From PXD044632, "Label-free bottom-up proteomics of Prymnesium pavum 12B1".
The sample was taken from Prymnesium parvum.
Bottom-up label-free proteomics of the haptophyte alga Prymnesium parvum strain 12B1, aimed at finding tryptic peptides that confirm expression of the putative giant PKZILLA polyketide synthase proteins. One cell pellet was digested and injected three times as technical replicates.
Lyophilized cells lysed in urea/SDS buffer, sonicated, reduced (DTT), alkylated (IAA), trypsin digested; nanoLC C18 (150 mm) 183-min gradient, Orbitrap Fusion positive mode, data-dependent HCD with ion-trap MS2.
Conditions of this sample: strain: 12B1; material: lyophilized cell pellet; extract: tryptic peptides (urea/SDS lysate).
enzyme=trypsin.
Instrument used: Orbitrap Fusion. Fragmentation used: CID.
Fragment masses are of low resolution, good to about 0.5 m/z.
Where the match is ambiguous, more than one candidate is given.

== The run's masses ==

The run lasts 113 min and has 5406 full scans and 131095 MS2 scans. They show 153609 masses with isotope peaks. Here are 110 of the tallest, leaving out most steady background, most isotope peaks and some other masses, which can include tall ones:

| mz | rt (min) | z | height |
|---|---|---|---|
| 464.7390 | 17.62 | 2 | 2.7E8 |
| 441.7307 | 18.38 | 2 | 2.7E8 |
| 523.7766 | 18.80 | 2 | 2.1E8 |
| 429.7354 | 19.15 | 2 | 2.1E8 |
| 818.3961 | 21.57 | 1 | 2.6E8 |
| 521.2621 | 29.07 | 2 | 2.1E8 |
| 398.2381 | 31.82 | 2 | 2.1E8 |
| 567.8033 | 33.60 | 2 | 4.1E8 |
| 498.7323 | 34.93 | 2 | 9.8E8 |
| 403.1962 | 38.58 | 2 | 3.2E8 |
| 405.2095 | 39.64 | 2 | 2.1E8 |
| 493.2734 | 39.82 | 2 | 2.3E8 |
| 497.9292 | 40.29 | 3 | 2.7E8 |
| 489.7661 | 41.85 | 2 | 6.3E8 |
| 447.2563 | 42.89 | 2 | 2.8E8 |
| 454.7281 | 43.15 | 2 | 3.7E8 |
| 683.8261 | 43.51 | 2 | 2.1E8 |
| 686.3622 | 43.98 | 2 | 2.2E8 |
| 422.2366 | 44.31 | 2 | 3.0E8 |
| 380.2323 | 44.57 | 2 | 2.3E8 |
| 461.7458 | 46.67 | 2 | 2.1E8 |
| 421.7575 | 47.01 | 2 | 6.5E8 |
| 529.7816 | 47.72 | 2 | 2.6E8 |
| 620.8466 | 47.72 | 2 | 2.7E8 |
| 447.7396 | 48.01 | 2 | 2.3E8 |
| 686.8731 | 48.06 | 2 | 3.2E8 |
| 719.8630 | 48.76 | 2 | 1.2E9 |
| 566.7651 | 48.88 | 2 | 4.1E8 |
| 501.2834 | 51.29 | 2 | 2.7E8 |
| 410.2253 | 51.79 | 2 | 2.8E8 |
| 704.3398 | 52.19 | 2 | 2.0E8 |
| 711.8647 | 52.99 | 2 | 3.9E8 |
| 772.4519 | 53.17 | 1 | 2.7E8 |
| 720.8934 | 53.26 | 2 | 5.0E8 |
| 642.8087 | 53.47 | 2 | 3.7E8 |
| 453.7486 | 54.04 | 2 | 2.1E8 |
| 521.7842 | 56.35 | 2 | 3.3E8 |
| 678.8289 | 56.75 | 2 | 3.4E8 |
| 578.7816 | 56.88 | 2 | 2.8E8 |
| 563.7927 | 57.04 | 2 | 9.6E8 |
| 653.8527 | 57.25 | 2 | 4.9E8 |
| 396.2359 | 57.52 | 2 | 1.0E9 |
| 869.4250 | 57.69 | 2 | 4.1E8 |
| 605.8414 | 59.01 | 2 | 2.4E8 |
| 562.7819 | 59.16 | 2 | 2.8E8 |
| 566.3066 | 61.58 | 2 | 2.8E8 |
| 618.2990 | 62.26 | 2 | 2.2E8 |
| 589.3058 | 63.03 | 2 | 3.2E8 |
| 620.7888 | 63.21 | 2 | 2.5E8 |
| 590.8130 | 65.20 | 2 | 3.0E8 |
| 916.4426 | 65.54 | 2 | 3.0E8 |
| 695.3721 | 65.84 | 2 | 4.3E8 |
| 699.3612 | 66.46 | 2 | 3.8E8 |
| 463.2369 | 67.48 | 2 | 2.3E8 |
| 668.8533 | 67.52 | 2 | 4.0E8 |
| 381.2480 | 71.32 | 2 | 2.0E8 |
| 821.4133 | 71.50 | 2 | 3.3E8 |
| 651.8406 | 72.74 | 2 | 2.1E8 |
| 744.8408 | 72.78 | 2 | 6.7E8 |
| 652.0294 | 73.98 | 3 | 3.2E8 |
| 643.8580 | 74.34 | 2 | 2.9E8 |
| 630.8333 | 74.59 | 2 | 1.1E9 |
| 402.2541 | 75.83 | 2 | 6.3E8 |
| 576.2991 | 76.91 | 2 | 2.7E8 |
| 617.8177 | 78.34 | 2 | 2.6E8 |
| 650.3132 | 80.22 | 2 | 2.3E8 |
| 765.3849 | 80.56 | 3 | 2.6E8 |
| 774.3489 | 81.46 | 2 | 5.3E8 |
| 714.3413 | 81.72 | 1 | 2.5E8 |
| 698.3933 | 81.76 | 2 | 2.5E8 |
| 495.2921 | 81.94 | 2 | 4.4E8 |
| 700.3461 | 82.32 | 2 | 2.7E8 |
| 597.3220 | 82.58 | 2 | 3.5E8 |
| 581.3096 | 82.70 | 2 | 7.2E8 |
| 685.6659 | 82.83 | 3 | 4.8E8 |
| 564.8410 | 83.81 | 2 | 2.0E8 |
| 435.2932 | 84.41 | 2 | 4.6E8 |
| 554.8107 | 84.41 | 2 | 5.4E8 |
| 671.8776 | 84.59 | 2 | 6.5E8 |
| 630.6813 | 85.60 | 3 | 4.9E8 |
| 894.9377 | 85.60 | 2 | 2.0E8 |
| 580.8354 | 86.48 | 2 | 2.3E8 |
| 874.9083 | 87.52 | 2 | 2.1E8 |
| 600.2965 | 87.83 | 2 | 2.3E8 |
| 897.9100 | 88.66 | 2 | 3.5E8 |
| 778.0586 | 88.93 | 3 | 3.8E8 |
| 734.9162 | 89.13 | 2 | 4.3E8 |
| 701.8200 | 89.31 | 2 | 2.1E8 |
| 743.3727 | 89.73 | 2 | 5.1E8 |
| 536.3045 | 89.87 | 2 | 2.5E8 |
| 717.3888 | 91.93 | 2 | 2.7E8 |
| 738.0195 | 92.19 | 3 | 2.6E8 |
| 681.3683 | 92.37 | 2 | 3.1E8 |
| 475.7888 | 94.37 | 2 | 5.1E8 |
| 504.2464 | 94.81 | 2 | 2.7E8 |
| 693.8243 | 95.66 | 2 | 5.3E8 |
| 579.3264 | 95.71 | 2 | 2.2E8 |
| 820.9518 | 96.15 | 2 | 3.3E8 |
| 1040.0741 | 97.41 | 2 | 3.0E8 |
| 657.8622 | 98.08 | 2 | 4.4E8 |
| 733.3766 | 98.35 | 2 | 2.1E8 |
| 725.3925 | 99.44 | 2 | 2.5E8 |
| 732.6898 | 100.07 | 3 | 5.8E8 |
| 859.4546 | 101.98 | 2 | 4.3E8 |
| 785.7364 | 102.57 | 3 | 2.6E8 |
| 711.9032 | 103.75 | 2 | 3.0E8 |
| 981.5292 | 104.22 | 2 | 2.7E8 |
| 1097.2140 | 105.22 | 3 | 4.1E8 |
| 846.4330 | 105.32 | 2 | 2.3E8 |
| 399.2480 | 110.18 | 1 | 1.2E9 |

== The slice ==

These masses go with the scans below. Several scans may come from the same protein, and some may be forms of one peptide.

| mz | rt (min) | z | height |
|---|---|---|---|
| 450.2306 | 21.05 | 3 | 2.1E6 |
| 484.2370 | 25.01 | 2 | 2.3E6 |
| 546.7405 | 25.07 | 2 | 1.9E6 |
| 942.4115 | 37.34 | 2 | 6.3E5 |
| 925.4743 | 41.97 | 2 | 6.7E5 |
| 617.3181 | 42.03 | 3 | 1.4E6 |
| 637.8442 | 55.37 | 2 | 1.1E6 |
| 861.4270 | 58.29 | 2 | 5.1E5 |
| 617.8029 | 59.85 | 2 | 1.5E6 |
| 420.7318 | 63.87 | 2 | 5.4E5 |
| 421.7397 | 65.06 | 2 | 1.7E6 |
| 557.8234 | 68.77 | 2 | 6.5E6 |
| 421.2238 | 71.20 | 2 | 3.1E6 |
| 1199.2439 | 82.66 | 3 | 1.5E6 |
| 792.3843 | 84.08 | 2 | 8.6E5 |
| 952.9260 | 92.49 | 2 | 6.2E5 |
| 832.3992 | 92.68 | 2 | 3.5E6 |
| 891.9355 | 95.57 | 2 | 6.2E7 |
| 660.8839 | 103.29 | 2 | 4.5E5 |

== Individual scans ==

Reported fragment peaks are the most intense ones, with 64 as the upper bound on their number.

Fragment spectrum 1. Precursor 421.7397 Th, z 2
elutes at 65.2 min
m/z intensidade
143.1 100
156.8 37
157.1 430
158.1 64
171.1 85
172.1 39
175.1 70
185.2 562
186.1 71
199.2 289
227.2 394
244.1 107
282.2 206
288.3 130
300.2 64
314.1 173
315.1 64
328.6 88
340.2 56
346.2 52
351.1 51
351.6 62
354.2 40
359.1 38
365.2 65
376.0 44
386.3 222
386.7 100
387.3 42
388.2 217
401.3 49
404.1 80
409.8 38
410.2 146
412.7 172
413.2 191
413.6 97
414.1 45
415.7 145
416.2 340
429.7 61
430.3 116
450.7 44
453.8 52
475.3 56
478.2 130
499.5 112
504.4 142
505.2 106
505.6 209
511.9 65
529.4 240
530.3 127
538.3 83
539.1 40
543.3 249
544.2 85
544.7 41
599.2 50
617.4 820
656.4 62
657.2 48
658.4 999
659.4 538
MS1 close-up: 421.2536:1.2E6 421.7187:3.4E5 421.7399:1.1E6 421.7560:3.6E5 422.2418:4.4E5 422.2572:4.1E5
What it could be:
* ALEVWPK (0.95)
Source protein: UDP-N-acetylglucosamine--peptide N-acetylglucosaminyltransferase SPINDLY (AB1Y20_001486, A0AB34K8I6)
What each peak is: y2 +PK = 244.1; y3 +W = 430.3; y4 +V = 529.4; y5 +E = 658.4; y6++ +L = 386.3; b2 +AL = 185.2; b3 +E = 314.1; y2-NH3 = 227.2; a2 = 157.1; parent-H2O++ = 412.7; y5 isotope = 659.4

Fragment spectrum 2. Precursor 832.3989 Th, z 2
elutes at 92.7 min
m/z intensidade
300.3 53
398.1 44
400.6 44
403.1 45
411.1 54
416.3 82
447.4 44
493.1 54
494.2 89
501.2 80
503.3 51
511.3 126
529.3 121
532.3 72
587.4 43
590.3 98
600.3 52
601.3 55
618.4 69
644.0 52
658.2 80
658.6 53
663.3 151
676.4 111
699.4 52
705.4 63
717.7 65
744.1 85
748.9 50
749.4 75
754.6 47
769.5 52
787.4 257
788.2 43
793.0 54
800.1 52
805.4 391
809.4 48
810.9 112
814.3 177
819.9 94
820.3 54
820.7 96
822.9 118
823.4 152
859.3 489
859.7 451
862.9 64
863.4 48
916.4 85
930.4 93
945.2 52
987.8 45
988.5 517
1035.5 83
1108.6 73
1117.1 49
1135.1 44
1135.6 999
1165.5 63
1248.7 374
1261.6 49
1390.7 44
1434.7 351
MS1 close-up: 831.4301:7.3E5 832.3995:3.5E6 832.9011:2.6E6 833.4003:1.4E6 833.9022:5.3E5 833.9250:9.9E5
What it could be:
* TQGEIFEPVMEEVR (0.99)
Source protein: UDP-N-acetylglucosamine--peptide N-acetylglucosaminyltransferase SPINDLY (AB1Y20_001486, A0AB34K8I6)
What each peak is: y4 = 532.3; y5 +M = 663.3; y7 +PV = 859.3; y8 +E = 988.5; y9 +F = 1135.6; y10 +I = 1248.7; y12 +GE = 1434.7; b4 = 416.3; b5 +I = 529.3; b6 +F = 676.4; b7 +E = 805.4; b11 = 1261.6; b12 +E = 1390.7; b4-H2O = 398.1; b5-H2O = 511.3; b6-H2O = 658.2; b7-H2O = 787.4; a5 = 501.2; parent-H2O++ = 823.4; b7-H2O isotope = 788.2

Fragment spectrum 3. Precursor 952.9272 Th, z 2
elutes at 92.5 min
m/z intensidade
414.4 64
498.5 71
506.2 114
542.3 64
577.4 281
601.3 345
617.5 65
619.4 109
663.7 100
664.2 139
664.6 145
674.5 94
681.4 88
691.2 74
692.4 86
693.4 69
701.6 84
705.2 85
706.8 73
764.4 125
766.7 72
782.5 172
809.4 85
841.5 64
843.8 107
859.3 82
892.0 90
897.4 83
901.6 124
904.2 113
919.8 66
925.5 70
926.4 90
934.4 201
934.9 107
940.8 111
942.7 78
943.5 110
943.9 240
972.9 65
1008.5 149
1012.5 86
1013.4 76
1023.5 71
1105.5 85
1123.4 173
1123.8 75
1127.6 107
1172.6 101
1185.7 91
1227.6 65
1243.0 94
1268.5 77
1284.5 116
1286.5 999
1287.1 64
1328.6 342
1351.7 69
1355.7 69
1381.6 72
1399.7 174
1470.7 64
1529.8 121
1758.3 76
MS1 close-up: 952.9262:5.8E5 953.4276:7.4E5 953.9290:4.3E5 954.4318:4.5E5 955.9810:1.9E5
What it could be:
* GTEFAIYDDSNDPYGLK (0.99)
Source protein: Uncharacterized protein (AB1Y20_016518, A0AB34IAV8)
What each peak is: y5 = 577.4; y6 +D = 692.4; y9 +DSN = 1008.5; y10 +D = 1123.4; y11 +Y = 1286.5; y12 +I = 1399.7; y13 +A = 1470.7; y14++ +F = 809.4; b5 = 506.2; b6 +I = 619.4; b7 +Y = 782.5; b8 +D = 897.4; b9 +D = 1012.5; b12 +SND = 1328.6; y6-H2O = 674.5; y10-H2O = 1105.5; y11-H2O = 1268.5; y12-H2O = 1381.6; b6-H2O = 601.3; b7-H2O = 764.4; parent-H2O++ = 943.9

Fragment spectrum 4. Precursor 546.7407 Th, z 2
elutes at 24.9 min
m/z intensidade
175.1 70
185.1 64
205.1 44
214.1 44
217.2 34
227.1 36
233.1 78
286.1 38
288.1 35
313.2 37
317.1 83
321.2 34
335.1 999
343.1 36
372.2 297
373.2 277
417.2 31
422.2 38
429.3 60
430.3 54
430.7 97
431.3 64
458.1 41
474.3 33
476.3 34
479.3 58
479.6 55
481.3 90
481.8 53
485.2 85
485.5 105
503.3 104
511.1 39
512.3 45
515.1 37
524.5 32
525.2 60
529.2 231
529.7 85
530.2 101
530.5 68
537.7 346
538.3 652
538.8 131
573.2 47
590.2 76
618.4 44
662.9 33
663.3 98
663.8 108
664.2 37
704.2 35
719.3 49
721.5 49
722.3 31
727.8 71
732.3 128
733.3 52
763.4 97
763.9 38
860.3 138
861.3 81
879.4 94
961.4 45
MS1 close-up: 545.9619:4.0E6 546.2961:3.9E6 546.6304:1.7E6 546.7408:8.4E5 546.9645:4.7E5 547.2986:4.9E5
What it could be:
* MTQNDMPGAK (0.99)
Source protein: UDP-N-acetylglucosamine--peptide N-acetylglucosaminyltransferase SPINDLY (AB1Y20_001486, A0AB34K8I6)
What each peak is: y4 = 372.2; y5 +M = 503.3; y6 +D = 618.4; y7 +N = 732.3; y8 +Q = 860.3; y8++ = 430.7; y9 +T = 961.4; y9++ = 481.3; b2 +MT = 233.1; b5 +QND = 590.2; b3-H2O = 343.1; b4-NH3 = 458.1; b5-NH3 = 573.2; b6-NH3 = 704.2; a2 = 205.1; parent-H2O++ = 537.7; y7 isotope = 733.3; y8 isotope = 861.3

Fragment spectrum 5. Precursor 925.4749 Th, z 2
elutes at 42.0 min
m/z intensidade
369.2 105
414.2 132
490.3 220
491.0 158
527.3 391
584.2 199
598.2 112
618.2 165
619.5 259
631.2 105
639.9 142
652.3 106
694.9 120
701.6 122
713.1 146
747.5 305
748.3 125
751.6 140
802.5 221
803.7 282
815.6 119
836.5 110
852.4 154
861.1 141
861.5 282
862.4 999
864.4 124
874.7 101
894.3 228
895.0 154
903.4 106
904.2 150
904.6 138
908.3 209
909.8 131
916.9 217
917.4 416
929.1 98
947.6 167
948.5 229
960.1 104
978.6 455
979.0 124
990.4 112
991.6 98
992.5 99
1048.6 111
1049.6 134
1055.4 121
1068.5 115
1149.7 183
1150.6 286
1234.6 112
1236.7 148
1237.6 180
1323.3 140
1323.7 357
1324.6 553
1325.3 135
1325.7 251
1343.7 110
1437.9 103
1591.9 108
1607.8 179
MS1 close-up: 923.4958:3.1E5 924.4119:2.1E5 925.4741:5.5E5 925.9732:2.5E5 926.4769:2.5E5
What it could be:
* KDVALSSTTSLEQSQQK (0.99)
Source protein: Uncharacterized protein (AB1Y20_019347, A0AB34JTV7)
What each peak is: y4 = 490.3; y6 +EQ = 747.5; y8 +SL = 947.6; y9 +T = 1048.6; y10 +T = 1149.7; y11 +S = 1236.7; y12 +S = 1323.7; y16++ = 861.5; b4 = 414.2; b5 +L = 527.3; b7 +SS = 701.6; b8 +T = 802.5; b13-NH3 = 1343.7; parent-NH3++ = 917.4; y6 isotope = 748.3

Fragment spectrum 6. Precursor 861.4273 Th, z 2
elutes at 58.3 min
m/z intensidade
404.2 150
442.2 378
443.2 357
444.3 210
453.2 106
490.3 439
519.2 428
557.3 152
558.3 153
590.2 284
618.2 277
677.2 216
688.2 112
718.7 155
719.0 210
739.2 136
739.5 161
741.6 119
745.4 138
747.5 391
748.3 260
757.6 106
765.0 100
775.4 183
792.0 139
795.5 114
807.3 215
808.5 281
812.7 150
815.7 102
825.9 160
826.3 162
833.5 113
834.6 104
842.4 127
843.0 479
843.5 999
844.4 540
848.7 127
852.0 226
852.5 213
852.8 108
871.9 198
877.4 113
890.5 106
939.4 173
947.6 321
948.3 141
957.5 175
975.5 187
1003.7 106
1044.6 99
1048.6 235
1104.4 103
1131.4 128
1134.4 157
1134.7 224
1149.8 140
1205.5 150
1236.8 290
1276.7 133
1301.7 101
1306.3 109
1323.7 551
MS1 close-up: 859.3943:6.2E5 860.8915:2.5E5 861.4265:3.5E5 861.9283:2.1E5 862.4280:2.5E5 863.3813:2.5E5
Against scan 5, this peptide measures about 128.10 Da lighter. Shared peaks include scan 5's y4, y6, y8, y9, y10, y11 and y12.
What it could be:
* DVALSSTTSLEQSQQK (0.99)
Source protein: Uncharacterized protein (AB1Y20_019347, A0AB34JTV7)
What each peak is: y4 = 490.3; y6 +EQ = 747.5; y8 +SL = 947.6; y9 +T = 1048.6; y10 +T = 1149.8; y11 +S = 1236.8; y12 +S = 1323.7; y13++ +L = 719.0; b8 = 775.4; b10 +SL = 975.5; y7-NH3 = 843.5; b10-H2O = 957.5; b13-H2O = 1301.7; parent-H2O++ = 852.5; y7-NH3 isotope = 844.4

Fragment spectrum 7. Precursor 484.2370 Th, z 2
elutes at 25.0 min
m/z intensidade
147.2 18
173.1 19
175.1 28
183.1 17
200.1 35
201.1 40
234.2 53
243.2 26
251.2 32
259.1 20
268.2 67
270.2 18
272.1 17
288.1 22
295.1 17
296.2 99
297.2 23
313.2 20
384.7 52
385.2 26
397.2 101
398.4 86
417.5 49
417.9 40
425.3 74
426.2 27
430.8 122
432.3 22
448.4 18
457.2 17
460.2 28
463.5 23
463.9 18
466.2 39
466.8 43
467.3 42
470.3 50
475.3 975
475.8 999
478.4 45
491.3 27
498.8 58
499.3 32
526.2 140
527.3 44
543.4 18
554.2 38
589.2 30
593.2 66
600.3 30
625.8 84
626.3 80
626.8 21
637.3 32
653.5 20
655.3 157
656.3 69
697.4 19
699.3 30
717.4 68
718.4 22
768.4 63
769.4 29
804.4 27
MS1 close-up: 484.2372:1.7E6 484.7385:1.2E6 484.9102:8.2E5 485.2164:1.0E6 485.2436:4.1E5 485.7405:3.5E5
What it could be:
* QAIEEYSK (0.95)
Source protein: UDP-N-acetylglucosamine--peptide N-acetylglucosaminyltransferase SPINDLY (AB1Y20_001486, A0AB34K8I6)
What each peak is: y2 +SK = 234.2; y3 +Y = 397.2; y4 +E = 526.2; y5 +E = 655.3; y6 +I = 768.4; y6++ = 384.7; b2 +QA = 200.1; b3 +I = 313.2; y5-H2O = 637.3; b2-NH3 = 183.1; b3-H2O = 295.1; b3-NH3 = 296.2; b4-NH3 = 425.3; b5-NH3 = 554.2; b7-NH3 = 804.4; parent-H2O++ = 475.3; b4-NH3 isotope = 426.2; y4 isotope = 527.3; y5 isotope = 656.3; y6 isotope = 769.4

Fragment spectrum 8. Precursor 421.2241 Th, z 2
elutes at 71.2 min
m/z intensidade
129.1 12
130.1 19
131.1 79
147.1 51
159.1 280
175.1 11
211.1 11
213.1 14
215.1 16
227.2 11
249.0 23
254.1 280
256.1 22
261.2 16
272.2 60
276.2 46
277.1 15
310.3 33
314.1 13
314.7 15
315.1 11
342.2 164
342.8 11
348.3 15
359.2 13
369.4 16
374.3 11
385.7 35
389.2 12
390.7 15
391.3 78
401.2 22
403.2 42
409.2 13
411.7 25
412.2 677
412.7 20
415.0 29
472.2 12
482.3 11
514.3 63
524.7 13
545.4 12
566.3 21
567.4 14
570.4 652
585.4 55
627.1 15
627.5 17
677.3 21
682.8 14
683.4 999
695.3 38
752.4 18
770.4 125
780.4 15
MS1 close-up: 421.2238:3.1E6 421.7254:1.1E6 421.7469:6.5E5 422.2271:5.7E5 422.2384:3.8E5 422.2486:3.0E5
What it could be:
* ASLFFEK (0.99)
Source protein: UDP-N-acetylglucosamine--peptide N-acetylglucosaminyltransferase SPINDLY (AB1Y20_001486, A0AB34K8I6)
What each peak is: y1 +K = 147.1; y2 +E = 276.2; y4 +FF = 570.4; y5 +L = 683.4; y5++ = 342.2; y6 +S = 770.4; y6++ = 385.7; b2 +AS = 159.1; b3 +L = 272.2; b5 +FF = 566.3; b6 +E = 695.3; b3-H2O = 254.1; b4-H2O = 401.2; b6-H2O = 677.3; a2 = 131.1; a4 = 391.3; parent-H2O++ = 412.2

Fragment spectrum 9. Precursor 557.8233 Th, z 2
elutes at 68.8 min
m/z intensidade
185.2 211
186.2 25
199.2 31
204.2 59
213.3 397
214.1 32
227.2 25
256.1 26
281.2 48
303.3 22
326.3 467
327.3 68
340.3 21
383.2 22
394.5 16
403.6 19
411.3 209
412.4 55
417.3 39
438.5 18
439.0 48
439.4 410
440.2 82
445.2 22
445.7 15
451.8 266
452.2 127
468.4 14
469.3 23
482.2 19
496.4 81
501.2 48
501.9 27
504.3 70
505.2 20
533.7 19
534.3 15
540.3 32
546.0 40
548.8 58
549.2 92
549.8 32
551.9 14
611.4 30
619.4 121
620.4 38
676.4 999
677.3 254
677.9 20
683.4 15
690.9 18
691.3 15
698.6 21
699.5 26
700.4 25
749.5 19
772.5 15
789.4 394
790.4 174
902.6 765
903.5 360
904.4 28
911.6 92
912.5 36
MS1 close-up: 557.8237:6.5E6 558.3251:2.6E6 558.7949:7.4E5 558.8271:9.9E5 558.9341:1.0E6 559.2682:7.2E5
What it could be:
* LVLLGDSNVGK (0.99)
Source protein: Uncharacterized protein (AB1Y20_019347, A0AB34JTV7)
What each peak is: y2 +GK = 204.2; y3 +V = 303.3; y4 +N = 417.3; y5 +S = 504.3; y6 +D = 619.4; y7 +G = 676.4; y8 +L = 789.4; y9 +L = 902.6; y9++ = 451.8; b2 +LV = 213.3; b3 +L = 326.3; b4 +L = 439.4; b5 +G = 496.4; b6 +D = 611.4; b7 +S = 698.6; b9 +NV = 911.6; a2 = 185.2; a4 = 411.3; b4 isotope = 440.2; y5 isotope = 505.2; y6 isotope = 620.4; y7 isotope = 677.3; y8 isotope = 790.4; y9 isotope = 903.5; b9 isotope = 912.5

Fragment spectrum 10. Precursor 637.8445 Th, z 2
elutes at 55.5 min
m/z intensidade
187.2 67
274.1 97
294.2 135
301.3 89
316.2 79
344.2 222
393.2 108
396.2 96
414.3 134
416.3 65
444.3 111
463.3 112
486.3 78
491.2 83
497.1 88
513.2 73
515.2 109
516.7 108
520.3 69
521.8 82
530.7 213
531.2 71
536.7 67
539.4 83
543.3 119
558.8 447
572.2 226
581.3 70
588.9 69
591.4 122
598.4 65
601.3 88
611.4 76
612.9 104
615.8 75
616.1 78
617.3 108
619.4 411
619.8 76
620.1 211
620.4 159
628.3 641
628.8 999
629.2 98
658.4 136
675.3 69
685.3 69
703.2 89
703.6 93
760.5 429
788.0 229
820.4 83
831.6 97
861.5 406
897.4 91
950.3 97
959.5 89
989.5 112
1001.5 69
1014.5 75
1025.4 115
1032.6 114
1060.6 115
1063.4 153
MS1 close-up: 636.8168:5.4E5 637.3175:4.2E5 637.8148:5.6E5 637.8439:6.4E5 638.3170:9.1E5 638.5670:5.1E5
What it could be:
* ITAGATGMQAVVR (0.99)
Source protein: Uncharacterized protein (AB1Y20_016518, A0AB34IAV8)
What each peak is: y2 +VR = 274.1; y4 +AV = 444.3; y7 +GMQ = 760.5; y8 +T = 861.5; y10 +GA = 989.5; y11 +A = 1060.6; y12++ +T = 581.3; b5 = 414.3; b6 +T = 515.2; b9 +GMQ = 831.6; b11 +AV = 1001.5; y10-H2O++ = 486.3; b5-H2O = 396.2; b8-H2O = 685.3; a2 = 187.2; b7 or y5 = 572.2; b8 or y6 = 703.2; parent-H2O++ = 628.8

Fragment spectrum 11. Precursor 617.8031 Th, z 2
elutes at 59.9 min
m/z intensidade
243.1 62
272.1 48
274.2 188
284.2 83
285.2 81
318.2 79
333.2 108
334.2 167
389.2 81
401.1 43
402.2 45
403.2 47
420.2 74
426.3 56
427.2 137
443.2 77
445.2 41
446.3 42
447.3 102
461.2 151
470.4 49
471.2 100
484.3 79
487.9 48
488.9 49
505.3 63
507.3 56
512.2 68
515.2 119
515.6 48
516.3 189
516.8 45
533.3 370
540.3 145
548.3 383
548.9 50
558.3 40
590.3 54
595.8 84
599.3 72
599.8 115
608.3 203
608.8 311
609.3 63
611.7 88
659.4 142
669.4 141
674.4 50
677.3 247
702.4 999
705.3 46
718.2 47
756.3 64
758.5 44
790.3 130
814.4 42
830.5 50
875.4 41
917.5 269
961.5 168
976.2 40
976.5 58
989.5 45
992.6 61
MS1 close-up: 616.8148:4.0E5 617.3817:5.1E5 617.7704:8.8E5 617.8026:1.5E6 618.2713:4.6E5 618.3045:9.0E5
What it could be:
* FGISQPDTDVR (0.99)
Source protein: Uncharacterized protein (AB1Y20_016518, A0AB34IAV8)
What each peak is: y2 +VR = 274.2; y3 +D = 389.2; y6 +PDT = 702.4; y7 +Q = 830.5; y8 +S = 917.5; b3 +FGI = 318.2; b5 +SQ = 533.3; b9 = 961.5; b5-H2O = 515.2; b5-NH3 = 516.3; a5 = 505.3; parent-H2O++ = 608.8

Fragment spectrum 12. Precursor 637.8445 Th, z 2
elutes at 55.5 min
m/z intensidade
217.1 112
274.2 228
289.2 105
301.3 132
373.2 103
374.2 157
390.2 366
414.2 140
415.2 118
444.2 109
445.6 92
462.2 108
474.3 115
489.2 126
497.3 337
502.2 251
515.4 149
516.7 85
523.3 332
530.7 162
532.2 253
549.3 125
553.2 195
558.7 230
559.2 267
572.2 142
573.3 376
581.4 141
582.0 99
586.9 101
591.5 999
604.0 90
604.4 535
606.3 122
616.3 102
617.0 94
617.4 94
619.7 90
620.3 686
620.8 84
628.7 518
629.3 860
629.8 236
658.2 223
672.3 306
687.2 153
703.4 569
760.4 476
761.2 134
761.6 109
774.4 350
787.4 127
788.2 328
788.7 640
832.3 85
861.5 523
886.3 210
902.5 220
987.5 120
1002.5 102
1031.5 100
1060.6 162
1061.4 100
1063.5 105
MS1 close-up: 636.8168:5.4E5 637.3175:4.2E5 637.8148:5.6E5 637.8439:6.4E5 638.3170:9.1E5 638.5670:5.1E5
The same precursor as scan 10 and at about the same time. Recurring here: scan 10's b5, b6, y2, y4, y7, y8, y11 and y12++.
What it could be:
* ITAGATGMQAVVR (0.99)
Source protein: Uncharacterized protein (AB1Y20_016518, A0AB34IAV8)
What each peak is: y2 +VR = 274.2; y3 +V = 373.2; y4 +A = 444.2; y6 +MQ = 703.4; y7 +G = 760.4; y8 +T = 861.5; y11 +AGA = 1060.6; y11++ = 530.7; y12++ +T = 581.4; b5 = 414.2; b6 +T = 515.4; b10 = 902.5; b6-H2O = 497.3; b7 or y5 = 572.2; parent-H2O++ = 628.7; y11 isotope = 1061.4

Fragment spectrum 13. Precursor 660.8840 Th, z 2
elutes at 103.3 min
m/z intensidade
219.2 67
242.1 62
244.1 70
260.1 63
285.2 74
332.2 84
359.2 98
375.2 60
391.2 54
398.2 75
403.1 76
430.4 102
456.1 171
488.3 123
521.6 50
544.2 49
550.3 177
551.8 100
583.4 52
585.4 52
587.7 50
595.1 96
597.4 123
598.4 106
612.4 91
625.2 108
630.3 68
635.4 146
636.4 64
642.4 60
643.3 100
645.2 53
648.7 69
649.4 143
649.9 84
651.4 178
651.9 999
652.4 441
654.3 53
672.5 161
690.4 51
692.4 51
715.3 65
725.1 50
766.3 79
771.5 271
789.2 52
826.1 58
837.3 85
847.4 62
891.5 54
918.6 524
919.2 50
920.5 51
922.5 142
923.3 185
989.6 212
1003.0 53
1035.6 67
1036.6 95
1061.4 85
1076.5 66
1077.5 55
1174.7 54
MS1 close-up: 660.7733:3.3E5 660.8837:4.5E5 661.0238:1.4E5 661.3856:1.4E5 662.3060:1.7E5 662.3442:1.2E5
What it could be:
* FALAFVNQAVLK (0.99)
Source protein: UDP-N-acetylglucosamine--peptide N-acetylglucosaminyltransferase SPINDLY (AB1Y20_001486, A0AB34K8I6)
What each peak is: y2 +LK = 260.1; y3 +V = 359.2; y4 +A = 430.4; y6 +NQ = 672.5; y7 +V = 771.5; y8 +F = 918.6; y9 +A = 989.6; y10++ +L = 551.8; b2 +FA = 219.2; b3 +L = 332.2; b4 +A = 403.1; b5 +F = 550.3; b6 +V = 649.4; b8 +NQ = 891.5; b11 +AVL = 1174.7; a4 = 375.2; parent-H2O++ = 651.9

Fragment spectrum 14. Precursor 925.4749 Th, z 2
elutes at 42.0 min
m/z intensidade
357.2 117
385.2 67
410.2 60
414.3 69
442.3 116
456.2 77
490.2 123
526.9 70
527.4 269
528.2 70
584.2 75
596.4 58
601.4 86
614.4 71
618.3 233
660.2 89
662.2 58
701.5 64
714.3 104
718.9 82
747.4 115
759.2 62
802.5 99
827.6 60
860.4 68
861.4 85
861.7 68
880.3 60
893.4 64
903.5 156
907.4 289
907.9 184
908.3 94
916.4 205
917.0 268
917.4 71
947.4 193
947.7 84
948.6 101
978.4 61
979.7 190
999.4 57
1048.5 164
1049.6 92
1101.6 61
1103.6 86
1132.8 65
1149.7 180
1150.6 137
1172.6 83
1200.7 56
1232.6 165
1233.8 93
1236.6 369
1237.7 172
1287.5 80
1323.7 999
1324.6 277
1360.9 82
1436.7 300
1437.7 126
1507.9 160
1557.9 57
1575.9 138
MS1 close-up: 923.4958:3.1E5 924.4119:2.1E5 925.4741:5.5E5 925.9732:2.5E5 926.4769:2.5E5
The same precursor as scan 5 and at about the same time. Recurring here: scan 5's y4, y6, y8, y9, y10, y11, y12 and y16++.
What it could be:
* KDVALSSTTSLEQSQQK (0.99)
Source protein: Uncharacterized protein (AB1Y20_019347, A0AB34JTV7)
What each peak is: y4 = 490.2; y5 +Q = 618.3; y6 +E = 747.4; y7 +L = 860.4; y8 +S = 947.4; y9 +T = 1048.5; y10 +T = 1149.7; y11 +S = 1236.6; y12 +S = 1323.7; y13 +L = 1436.7; y13++ = 718.9; y14 +A = 1507.9; y16++ +DV = 861.4; b4 = 414.3; b5 +L = 527.4; b6 +S = 614.4; b7 +S = 701.5; b8 +T = 802.5; b9 +T = 903.5; b11 +SL = 1103.6; b12 +E = 1232.6; b15 +QSQ = 1575.9; y3-H2O = 385.2; y5-NH3 = 601.4; b6-H2O = 596.4; b15-H2O = 1557.9; parent-H2O++ = 916.4; b5 isotope = 528.2; y9 isotope = 1049.6; y10 isotope = 1150.6; b12 isotope = 1233.8; y11 isotope = 1237.7; y12 isotope = 1324.6; y13 isotope = 1437.7

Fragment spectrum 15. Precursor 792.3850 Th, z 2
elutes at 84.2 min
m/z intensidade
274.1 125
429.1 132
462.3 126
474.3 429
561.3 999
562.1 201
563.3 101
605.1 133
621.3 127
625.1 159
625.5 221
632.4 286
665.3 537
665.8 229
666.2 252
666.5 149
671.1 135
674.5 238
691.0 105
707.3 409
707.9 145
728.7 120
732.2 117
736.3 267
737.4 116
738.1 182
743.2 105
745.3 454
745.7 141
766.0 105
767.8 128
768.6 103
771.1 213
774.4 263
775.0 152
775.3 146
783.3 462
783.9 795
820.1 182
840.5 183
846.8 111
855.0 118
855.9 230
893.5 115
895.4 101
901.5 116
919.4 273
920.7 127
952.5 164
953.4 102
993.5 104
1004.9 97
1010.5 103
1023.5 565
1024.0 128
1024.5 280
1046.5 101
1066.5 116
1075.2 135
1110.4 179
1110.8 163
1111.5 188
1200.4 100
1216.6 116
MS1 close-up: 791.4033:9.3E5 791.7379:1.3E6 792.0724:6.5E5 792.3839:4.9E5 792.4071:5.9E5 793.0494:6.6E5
What it could be:
* GAAVYYDVLASPDSR (0.99)
Source protein: DUF427 domain-containing protein (AB1Y20_008069, A0AB34IVK2)
What each peak is: y4 = 474.3; y5 +S = 561.3; y6 +A = 632.4; y7 +L = 745.3; y13++ = 728.7; b5 = 462.3; b9 = 952.5; b10 +A = 1023.5; b11 +S = 1110.4; parent-H2O++ = 783.3; b9 isotope = 953.4

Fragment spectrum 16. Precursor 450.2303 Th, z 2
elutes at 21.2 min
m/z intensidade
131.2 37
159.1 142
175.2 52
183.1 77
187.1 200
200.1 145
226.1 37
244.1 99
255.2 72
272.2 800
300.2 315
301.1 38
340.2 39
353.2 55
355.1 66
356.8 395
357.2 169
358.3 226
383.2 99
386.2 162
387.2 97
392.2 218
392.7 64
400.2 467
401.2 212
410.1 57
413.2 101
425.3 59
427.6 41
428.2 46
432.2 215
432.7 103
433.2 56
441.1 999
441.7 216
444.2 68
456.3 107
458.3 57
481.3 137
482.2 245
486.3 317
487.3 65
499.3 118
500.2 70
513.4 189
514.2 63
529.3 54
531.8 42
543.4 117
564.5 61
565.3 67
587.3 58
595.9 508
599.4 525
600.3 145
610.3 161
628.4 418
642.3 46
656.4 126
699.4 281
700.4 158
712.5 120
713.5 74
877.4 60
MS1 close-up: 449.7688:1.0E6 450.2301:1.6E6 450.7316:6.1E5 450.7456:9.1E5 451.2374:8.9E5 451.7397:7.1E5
What it could be:
* QAIEADPR (0.99)
Source protein: UDP-N-acetylglucosamine--peptide N-acetylglucosaminyltransferase SPINDLY (AB1Y20_001486, A0AB34K8I6)
What each peak is: y1 +R = 175.2; y2 +P = 272.2; y3 +D = 387.2; y4 +A = 458.3; y5 +E = 587.3; y6 +I = 700.4; y7++ +A = 386.2; b2 +QA = 200.1; b5 +IEA = 513.4; b6 +D = 628.4; y2-NH3 = 255.2; b2-NH3 = 183.1; b4-NH3 = 425.3; b6-H2O = 610.3; parent-H2O++ = 441.1; b5 isotope = 514.2

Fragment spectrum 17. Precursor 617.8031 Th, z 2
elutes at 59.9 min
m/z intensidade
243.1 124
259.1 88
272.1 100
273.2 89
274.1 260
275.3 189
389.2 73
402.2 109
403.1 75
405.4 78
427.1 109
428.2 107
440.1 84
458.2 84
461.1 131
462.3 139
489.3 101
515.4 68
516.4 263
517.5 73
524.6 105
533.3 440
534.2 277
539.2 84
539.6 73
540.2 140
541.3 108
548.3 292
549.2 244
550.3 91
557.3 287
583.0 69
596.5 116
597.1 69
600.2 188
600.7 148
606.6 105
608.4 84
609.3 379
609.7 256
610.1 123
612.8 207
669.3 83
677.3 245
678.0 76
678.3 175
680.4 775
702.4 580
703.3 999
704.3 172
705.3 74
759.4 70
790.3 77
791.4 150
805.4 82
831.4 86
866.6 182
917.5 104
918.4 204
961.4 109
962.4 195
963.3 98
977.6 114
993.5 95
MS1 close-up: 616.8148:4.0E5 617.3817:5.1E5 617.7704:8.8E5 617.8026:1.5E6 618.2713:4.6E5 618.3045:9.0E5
The same precursor as scan 11 and at about the same time. Shared peaks include scan 11's b5, b9, y2, y3, y6 and y8.
What it could be:
* FGISQPDTDVR (0.98)
Source protein: Uncharacterized protein (AB1Y20_016518, A0AB34IAV8)
What each peak is: y2 +VR = 274.1; y3 +D = 389.2; y6 +PDT = 702.4; y8 +SQ = 917.5; b4 = 405.4; b5 +Q = 533.3; b9 = 961.4; b5-H2O = 515.4; parent-H2O++ = 609.3

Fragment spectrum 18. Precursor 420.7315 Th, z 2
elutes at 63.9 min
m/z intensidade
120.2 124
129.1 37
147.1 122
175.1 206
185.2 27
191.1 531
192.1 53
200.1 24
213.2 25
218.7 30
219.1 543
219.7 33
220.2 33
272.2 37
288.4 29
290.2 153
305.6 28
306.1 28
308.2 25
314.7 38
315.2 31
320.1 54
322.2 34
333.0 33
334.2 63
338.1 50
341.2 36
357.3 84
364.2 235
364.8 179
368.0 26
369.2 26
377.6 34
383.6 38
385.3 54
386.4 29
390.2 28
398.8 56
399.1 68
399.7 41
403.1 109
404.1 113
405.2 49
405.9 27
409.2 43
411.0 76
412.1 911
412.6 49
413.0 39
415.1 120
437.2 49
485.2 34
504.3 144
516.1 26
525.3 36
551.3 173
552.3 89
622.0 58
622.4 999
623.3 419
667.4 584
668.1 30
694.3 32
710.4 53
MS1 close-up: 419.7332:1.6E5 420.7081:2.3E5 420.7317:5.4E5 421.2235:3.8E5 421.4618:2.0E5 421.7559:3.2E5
What it could be:
* AFAFSAVK (0.98)
Source protein: Uncharacterized protein (AB1Y20_016518, A0AB34IAV8)
What each peak is: y1 +K = 147.1; y4 +SAV = 404.1; y5 +F = 551.3; y6 +A = 622.4; b2 +AF = 219.1; b3 +A = 290.2; b4 +F = 437.2; b7 +SAV = 694.3; y1-H2O = 129.1; b3-H2O = 272.2; a2 = 191.1; parent-H2O++ = 412.1; F immonium = 120.2; y6 isotope = 623.3

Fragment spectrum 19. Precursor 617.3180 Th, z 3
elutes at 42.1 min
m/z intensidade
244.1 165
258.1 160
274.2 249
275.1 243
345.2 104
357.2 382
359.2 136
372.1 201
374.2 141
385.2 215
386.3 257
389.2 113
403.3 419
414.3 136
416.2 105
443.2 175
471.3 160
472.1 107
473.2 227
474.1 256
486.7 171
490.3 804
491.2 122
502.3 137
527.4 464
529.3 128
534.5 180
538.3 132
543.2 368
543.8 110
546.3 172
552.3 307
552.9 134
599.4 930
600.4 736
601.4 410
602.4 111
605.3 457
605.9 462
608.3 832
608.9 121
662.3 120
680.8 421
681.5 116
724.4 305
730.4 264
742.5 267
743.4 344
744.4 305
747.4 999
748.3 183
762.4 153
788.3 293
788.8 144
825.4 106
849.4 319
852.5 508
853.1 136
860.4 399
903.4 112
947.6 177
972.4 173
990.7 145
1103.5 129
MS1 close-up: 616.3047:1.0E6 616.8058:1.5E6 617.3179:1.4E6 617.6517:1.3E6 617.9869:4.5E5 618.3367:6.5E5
Same neutral mass as scan 5, in a different charge state and at about the same time. Shared peaks include scan 5's b4, b5, y4, y6 and y8.
What it could be:
* KDVALSSTTSLEQSQQK (0.99)
Source protein: Uncharacterized protein (AB1Y20_019347, A0AB34JTV7)
What each peak is: y3 +QQK = 403.3; y4 +S = 490.3; y6 +EQ = 747.4; y6++ = 374.2; y7 +L = 860.4; y8 +S = 947.6; y8++ = 474.1; y12++ = 662.3; b2 +KD = 244.1; b4 +VA = 414.3; b5 +L = 527.4; b9 = 903.4; b10 +S = 990.7; b11++ +L = 552.3; b13++ +EQ = 680.8; b14++ +S = 724.4; b15++ +Q = 788.3; b16++ +Q = 852.5; y2-NH3 = 258.1; y3-H2O = 385.2; y4-NH3 = 473.2; y6-NH3 = 730.4; b10-H2O++ = 486.7; y3-NH3 or a4 = 386.3; y4 isotope = 491.2; y6 isotope = 748.3

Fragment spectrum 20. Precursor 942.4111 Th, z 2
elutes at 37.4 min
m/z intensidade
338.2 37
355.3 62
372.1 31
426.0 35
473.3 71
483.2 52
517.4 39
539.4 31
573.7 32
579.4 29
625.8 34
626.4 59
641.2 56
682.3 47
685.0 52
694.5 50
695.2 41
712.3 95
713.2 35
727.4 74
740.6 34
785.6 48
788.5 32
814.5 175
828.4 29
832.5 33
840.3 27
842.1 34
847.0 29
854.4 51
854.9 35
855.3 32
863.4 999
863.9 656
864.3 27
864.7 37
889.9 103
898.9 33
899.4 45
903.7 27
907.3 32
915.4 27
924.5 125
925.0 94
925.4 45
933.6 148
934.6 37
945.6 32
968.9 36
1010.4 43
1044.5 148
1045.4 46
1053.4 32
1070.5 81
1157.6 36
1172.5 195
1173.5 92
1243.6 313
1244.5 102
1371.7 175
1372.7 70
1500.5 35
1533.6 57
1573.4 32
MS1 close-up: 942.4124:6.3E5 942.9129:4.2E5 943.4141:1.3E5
What it could be:
* SAPQEQAQDDSTSSTGFK (0.99)
Source protein: Uncharacterized protein (AB1Y20_016518, A0AB34IAV8)
What each peak is: y5 = 539.4; y6 +S = 626.4; y7 +T = 727.4; y8 +S = 814.5; y10 +DD = 1044.5; y11 +Q = 1172.5; y12 +A = 1243.6; y13 +Q = 1371.7; y16++ +PQE = 863.4; y17++ +A = 898.9; b6 = 641.2; b7 +A = 712.3; b10 +QDD = 1070.5; b11 +S = 1157.6; b15 = 1533.6; y17-H2O++ = 889.9; b7-H2O = 694.5; parent-H2O++ = 933.6; b7 isotope = 713.2; y10 isotope = 1045.4; y11 isotope = 1173.5; y12 isotope = 1244.5; y13 isotope = 1372.7

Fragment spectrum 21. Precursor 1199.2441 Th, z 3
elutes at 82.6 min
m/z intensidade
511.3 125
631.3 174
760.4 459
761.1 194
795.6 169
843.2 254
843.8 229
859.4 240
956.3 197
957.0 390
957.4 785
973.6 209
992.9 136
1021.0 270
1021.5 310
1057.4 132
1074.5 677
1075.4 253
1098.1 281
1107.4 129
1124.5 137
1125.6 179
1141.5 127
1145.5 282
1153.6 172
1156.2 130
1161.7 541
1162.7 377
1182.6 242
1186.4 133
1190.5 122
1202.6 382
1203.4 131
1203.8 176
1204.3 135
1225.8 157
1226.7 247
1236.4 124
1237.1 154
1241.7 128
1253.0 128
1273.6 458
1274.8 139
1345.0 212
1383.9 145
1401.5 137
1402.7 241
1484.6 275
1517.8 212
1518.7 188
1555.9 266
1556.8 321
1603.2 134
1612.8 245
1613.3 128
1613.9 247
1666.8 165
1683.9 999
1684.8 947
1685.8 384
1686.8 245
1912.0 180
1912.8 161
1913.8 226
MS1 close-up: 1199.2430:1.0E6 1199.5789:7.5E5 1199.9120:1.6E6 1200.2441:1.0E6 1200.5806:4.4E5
What it could be:
* LKEPVLDISETGTTAGAP[Oxidation]NPADEAGATNVEQEAQR (0.70)
Source protein: UDP-N-acetylglucosamine--peptide N-acetylglucosaminyltransferase SPINDLY (AB1Y20_001486, A0AB34K8I6), if the peptide is right
What each peak is: y5 = 631.3; y6 +E = 760.4; y7 +V = 859.4; y8 +N = 973.6; y9 +T = 1074.5; y10 +A = 1145.5; y11 +G = 1202.6; y12 +A = 1273.6; y13 +E = 1402.7; y14 +D = 1517.8; y16 +PA = 1685.8; y18++ +P[Oxidation]N = 957.0; y19++ +A = 992.9; y20++ +G = 1021.5; y22++ +TA = 1107.4; y24++ +GT = 1186.4; y27++ +SET = 1345.0; y28++ +I = 1401.5; y32++ = 1613.3; y34+++ +KE = 1161.7; b7 = 795.6; b13 = 1383.9; b14 +T = 1484.6; b15 +A = 1555.9; b16 +G = 1612.8; b17 +A = 1683.9; y9-NH3 = 1057.4; b17-NH3 = 1666.8; y9 isotope = 1075.4; y11 isotope = 1203.4; y12 isotope = 1274.8; y14 isotope = 1518.7; b17 isotope = 1684.8; y16 isotope = 1686.8

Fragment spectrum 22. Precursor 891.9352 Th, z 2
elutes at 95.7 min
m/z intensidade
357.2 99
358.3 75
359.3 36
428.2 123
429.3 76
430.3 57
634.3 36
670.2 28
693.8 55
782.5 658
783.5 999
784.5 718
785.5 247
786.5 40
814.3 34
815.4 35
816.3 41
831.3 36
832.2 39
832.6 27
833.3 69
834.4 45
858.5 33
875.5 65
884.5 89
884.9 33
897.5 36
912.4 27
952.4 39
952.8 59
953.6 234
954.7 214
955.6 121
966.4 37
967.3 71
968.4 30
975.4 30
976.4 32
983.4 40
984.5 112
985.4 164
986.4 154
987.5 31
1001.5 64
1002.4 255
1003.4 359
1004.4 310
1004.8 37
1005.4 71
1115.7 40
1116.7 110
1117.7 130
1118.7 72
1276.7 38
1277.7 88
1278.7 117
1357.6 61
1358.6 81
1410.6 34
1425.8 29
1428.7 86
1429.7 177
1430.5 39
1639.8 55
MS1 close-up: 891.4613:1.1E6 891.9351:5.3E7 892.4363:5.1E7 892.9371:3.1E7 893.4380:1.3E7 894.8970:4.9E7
What it could be: no reliable match

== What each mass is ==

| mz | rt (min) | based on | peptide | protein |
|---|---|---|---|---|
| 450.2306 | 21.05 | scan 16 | QAIEADPR | UDP-N-acetylglucosamine--peptide N-acetylglucosaminyltransferase SPINDLY (A0AB34K8I6) |
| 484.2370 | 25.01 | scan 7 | QAIEEYSK | UDP-N-acetylglucosamine--peptide N-acetylglucosaminyltransferase SPINDLY (A0AB34K8I6) |
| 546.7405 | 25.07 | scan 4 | MTQNDMPGAK | UDP-N-acetylglucosamine--peptide N-acetylglucosaminyltransferase SPINDLY (A0AB34K8I6) |
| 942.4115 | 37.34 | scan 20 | SAPQEQAQDDSTSSTGFK | Uncharacterized protein (A0AB34IAV8) |
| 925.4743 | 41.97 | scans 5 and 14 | KDVALSSTTSLEQSQQK | Uncharacterized protein (A0AB34JTV7) |
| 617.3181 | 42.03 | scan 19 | KDVALSSTTSLEQSQQK | Uncharacterized protein (A0AB34JTV7) |
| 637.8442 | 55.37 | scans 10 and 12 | ITAGATGMQAVVR | Uncharacterized protein (A0AB34IAV8) |
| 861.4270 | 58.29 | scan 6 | DVALSSTTSLEQSQQK | Uncharacterized protein (A0AB34JTV7) |
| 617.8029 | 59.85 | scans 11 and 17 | FGISQPDTDVR | Uncharacterized protein (A0AB34IAV8) |
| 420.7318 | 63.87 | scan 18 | AFAFSAVK | Uncharacterized protein (A0AB34IAV8) |
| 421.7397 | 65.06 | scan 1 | ALEVWPK | UDP-N-acetylglucosamine--peptide N-acetylglucosaminyltransferase SPINDLY (A0AB34K8I6) |
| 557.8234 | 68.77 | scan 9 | LVLLGDSNVGK | Uncharacterized protein (A0AB34JTV7) |
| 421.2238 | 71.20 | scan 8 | ASLFFEK | UDP-N-acetylglucosamine--peptide N-acetylglucosaminyltransferase SPINDLY (A0AB34K8I6) |
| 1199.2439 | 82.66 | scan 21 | LKEPVLDISETGTTAGAP[Oxidation]NPADEAGATNVEQEAQR (uncertain) | UDP-N-acetylglucosamine--peptide N-acetylglucosaminyltransferase SPINDLY (A0AB34K8I6), if the peptide is right |
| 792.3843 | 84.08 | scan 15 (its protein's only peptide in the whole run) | GAAVYYDVLASPDSR | DUF427 domain-containing protein (A0AB34IVK2) (rests on one peptide) |
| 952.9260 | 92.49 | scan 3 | GTEFAIYDDSNDPYGLK | Uncharacterized protein (A0AB34IAV8) |
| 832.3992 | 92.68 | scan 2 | TQGEIFEPVMEEVR | UDP-N-acetylglucosamine--peptide N-acetylglucosaminyltransferase SPINDLY (A0AB34K8I6) |
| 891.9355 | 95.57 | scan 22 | unknown | - |
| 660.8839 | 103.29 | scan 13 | FALAFVNQAVLK | UDP-N-acetylglucosamine--peptide N-acetylglucosaminyltransferase SPINDLY (A0AB34K8I6) |

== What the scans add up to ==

- Scans 1, 2, 4, 7, 8, 13 and 16: 7 peptides of UDP-N-acetylglucosamine--peptide N-acetylglucosaminyltransferase SPINDLY (AB1Y20_001486, A0AB34K8I6). These scans cover residues 80-87, 324-330, 339-345, 468-489, 494-501 and 558-571 of its 588 residues. Scan 21 may belong here too.
- Scans 3, 10, 11, 12, 17, 18 and 20: 5 peptides of Uncharacterized protein (AB1Y20_016518, A0AB34IAV8). These scans cover residues 691-703, 827-844, 1046-1056, 1100-1107 and 1142-1158 of its 1621 residues.
- Scans 5, 6, 9, 14 and 19: 3 peptides of Uncharacterized protein (AB1Y20_019347, A0AB34JTV7). These scans cover residues 15-25 and 178-194 of its 198 residues.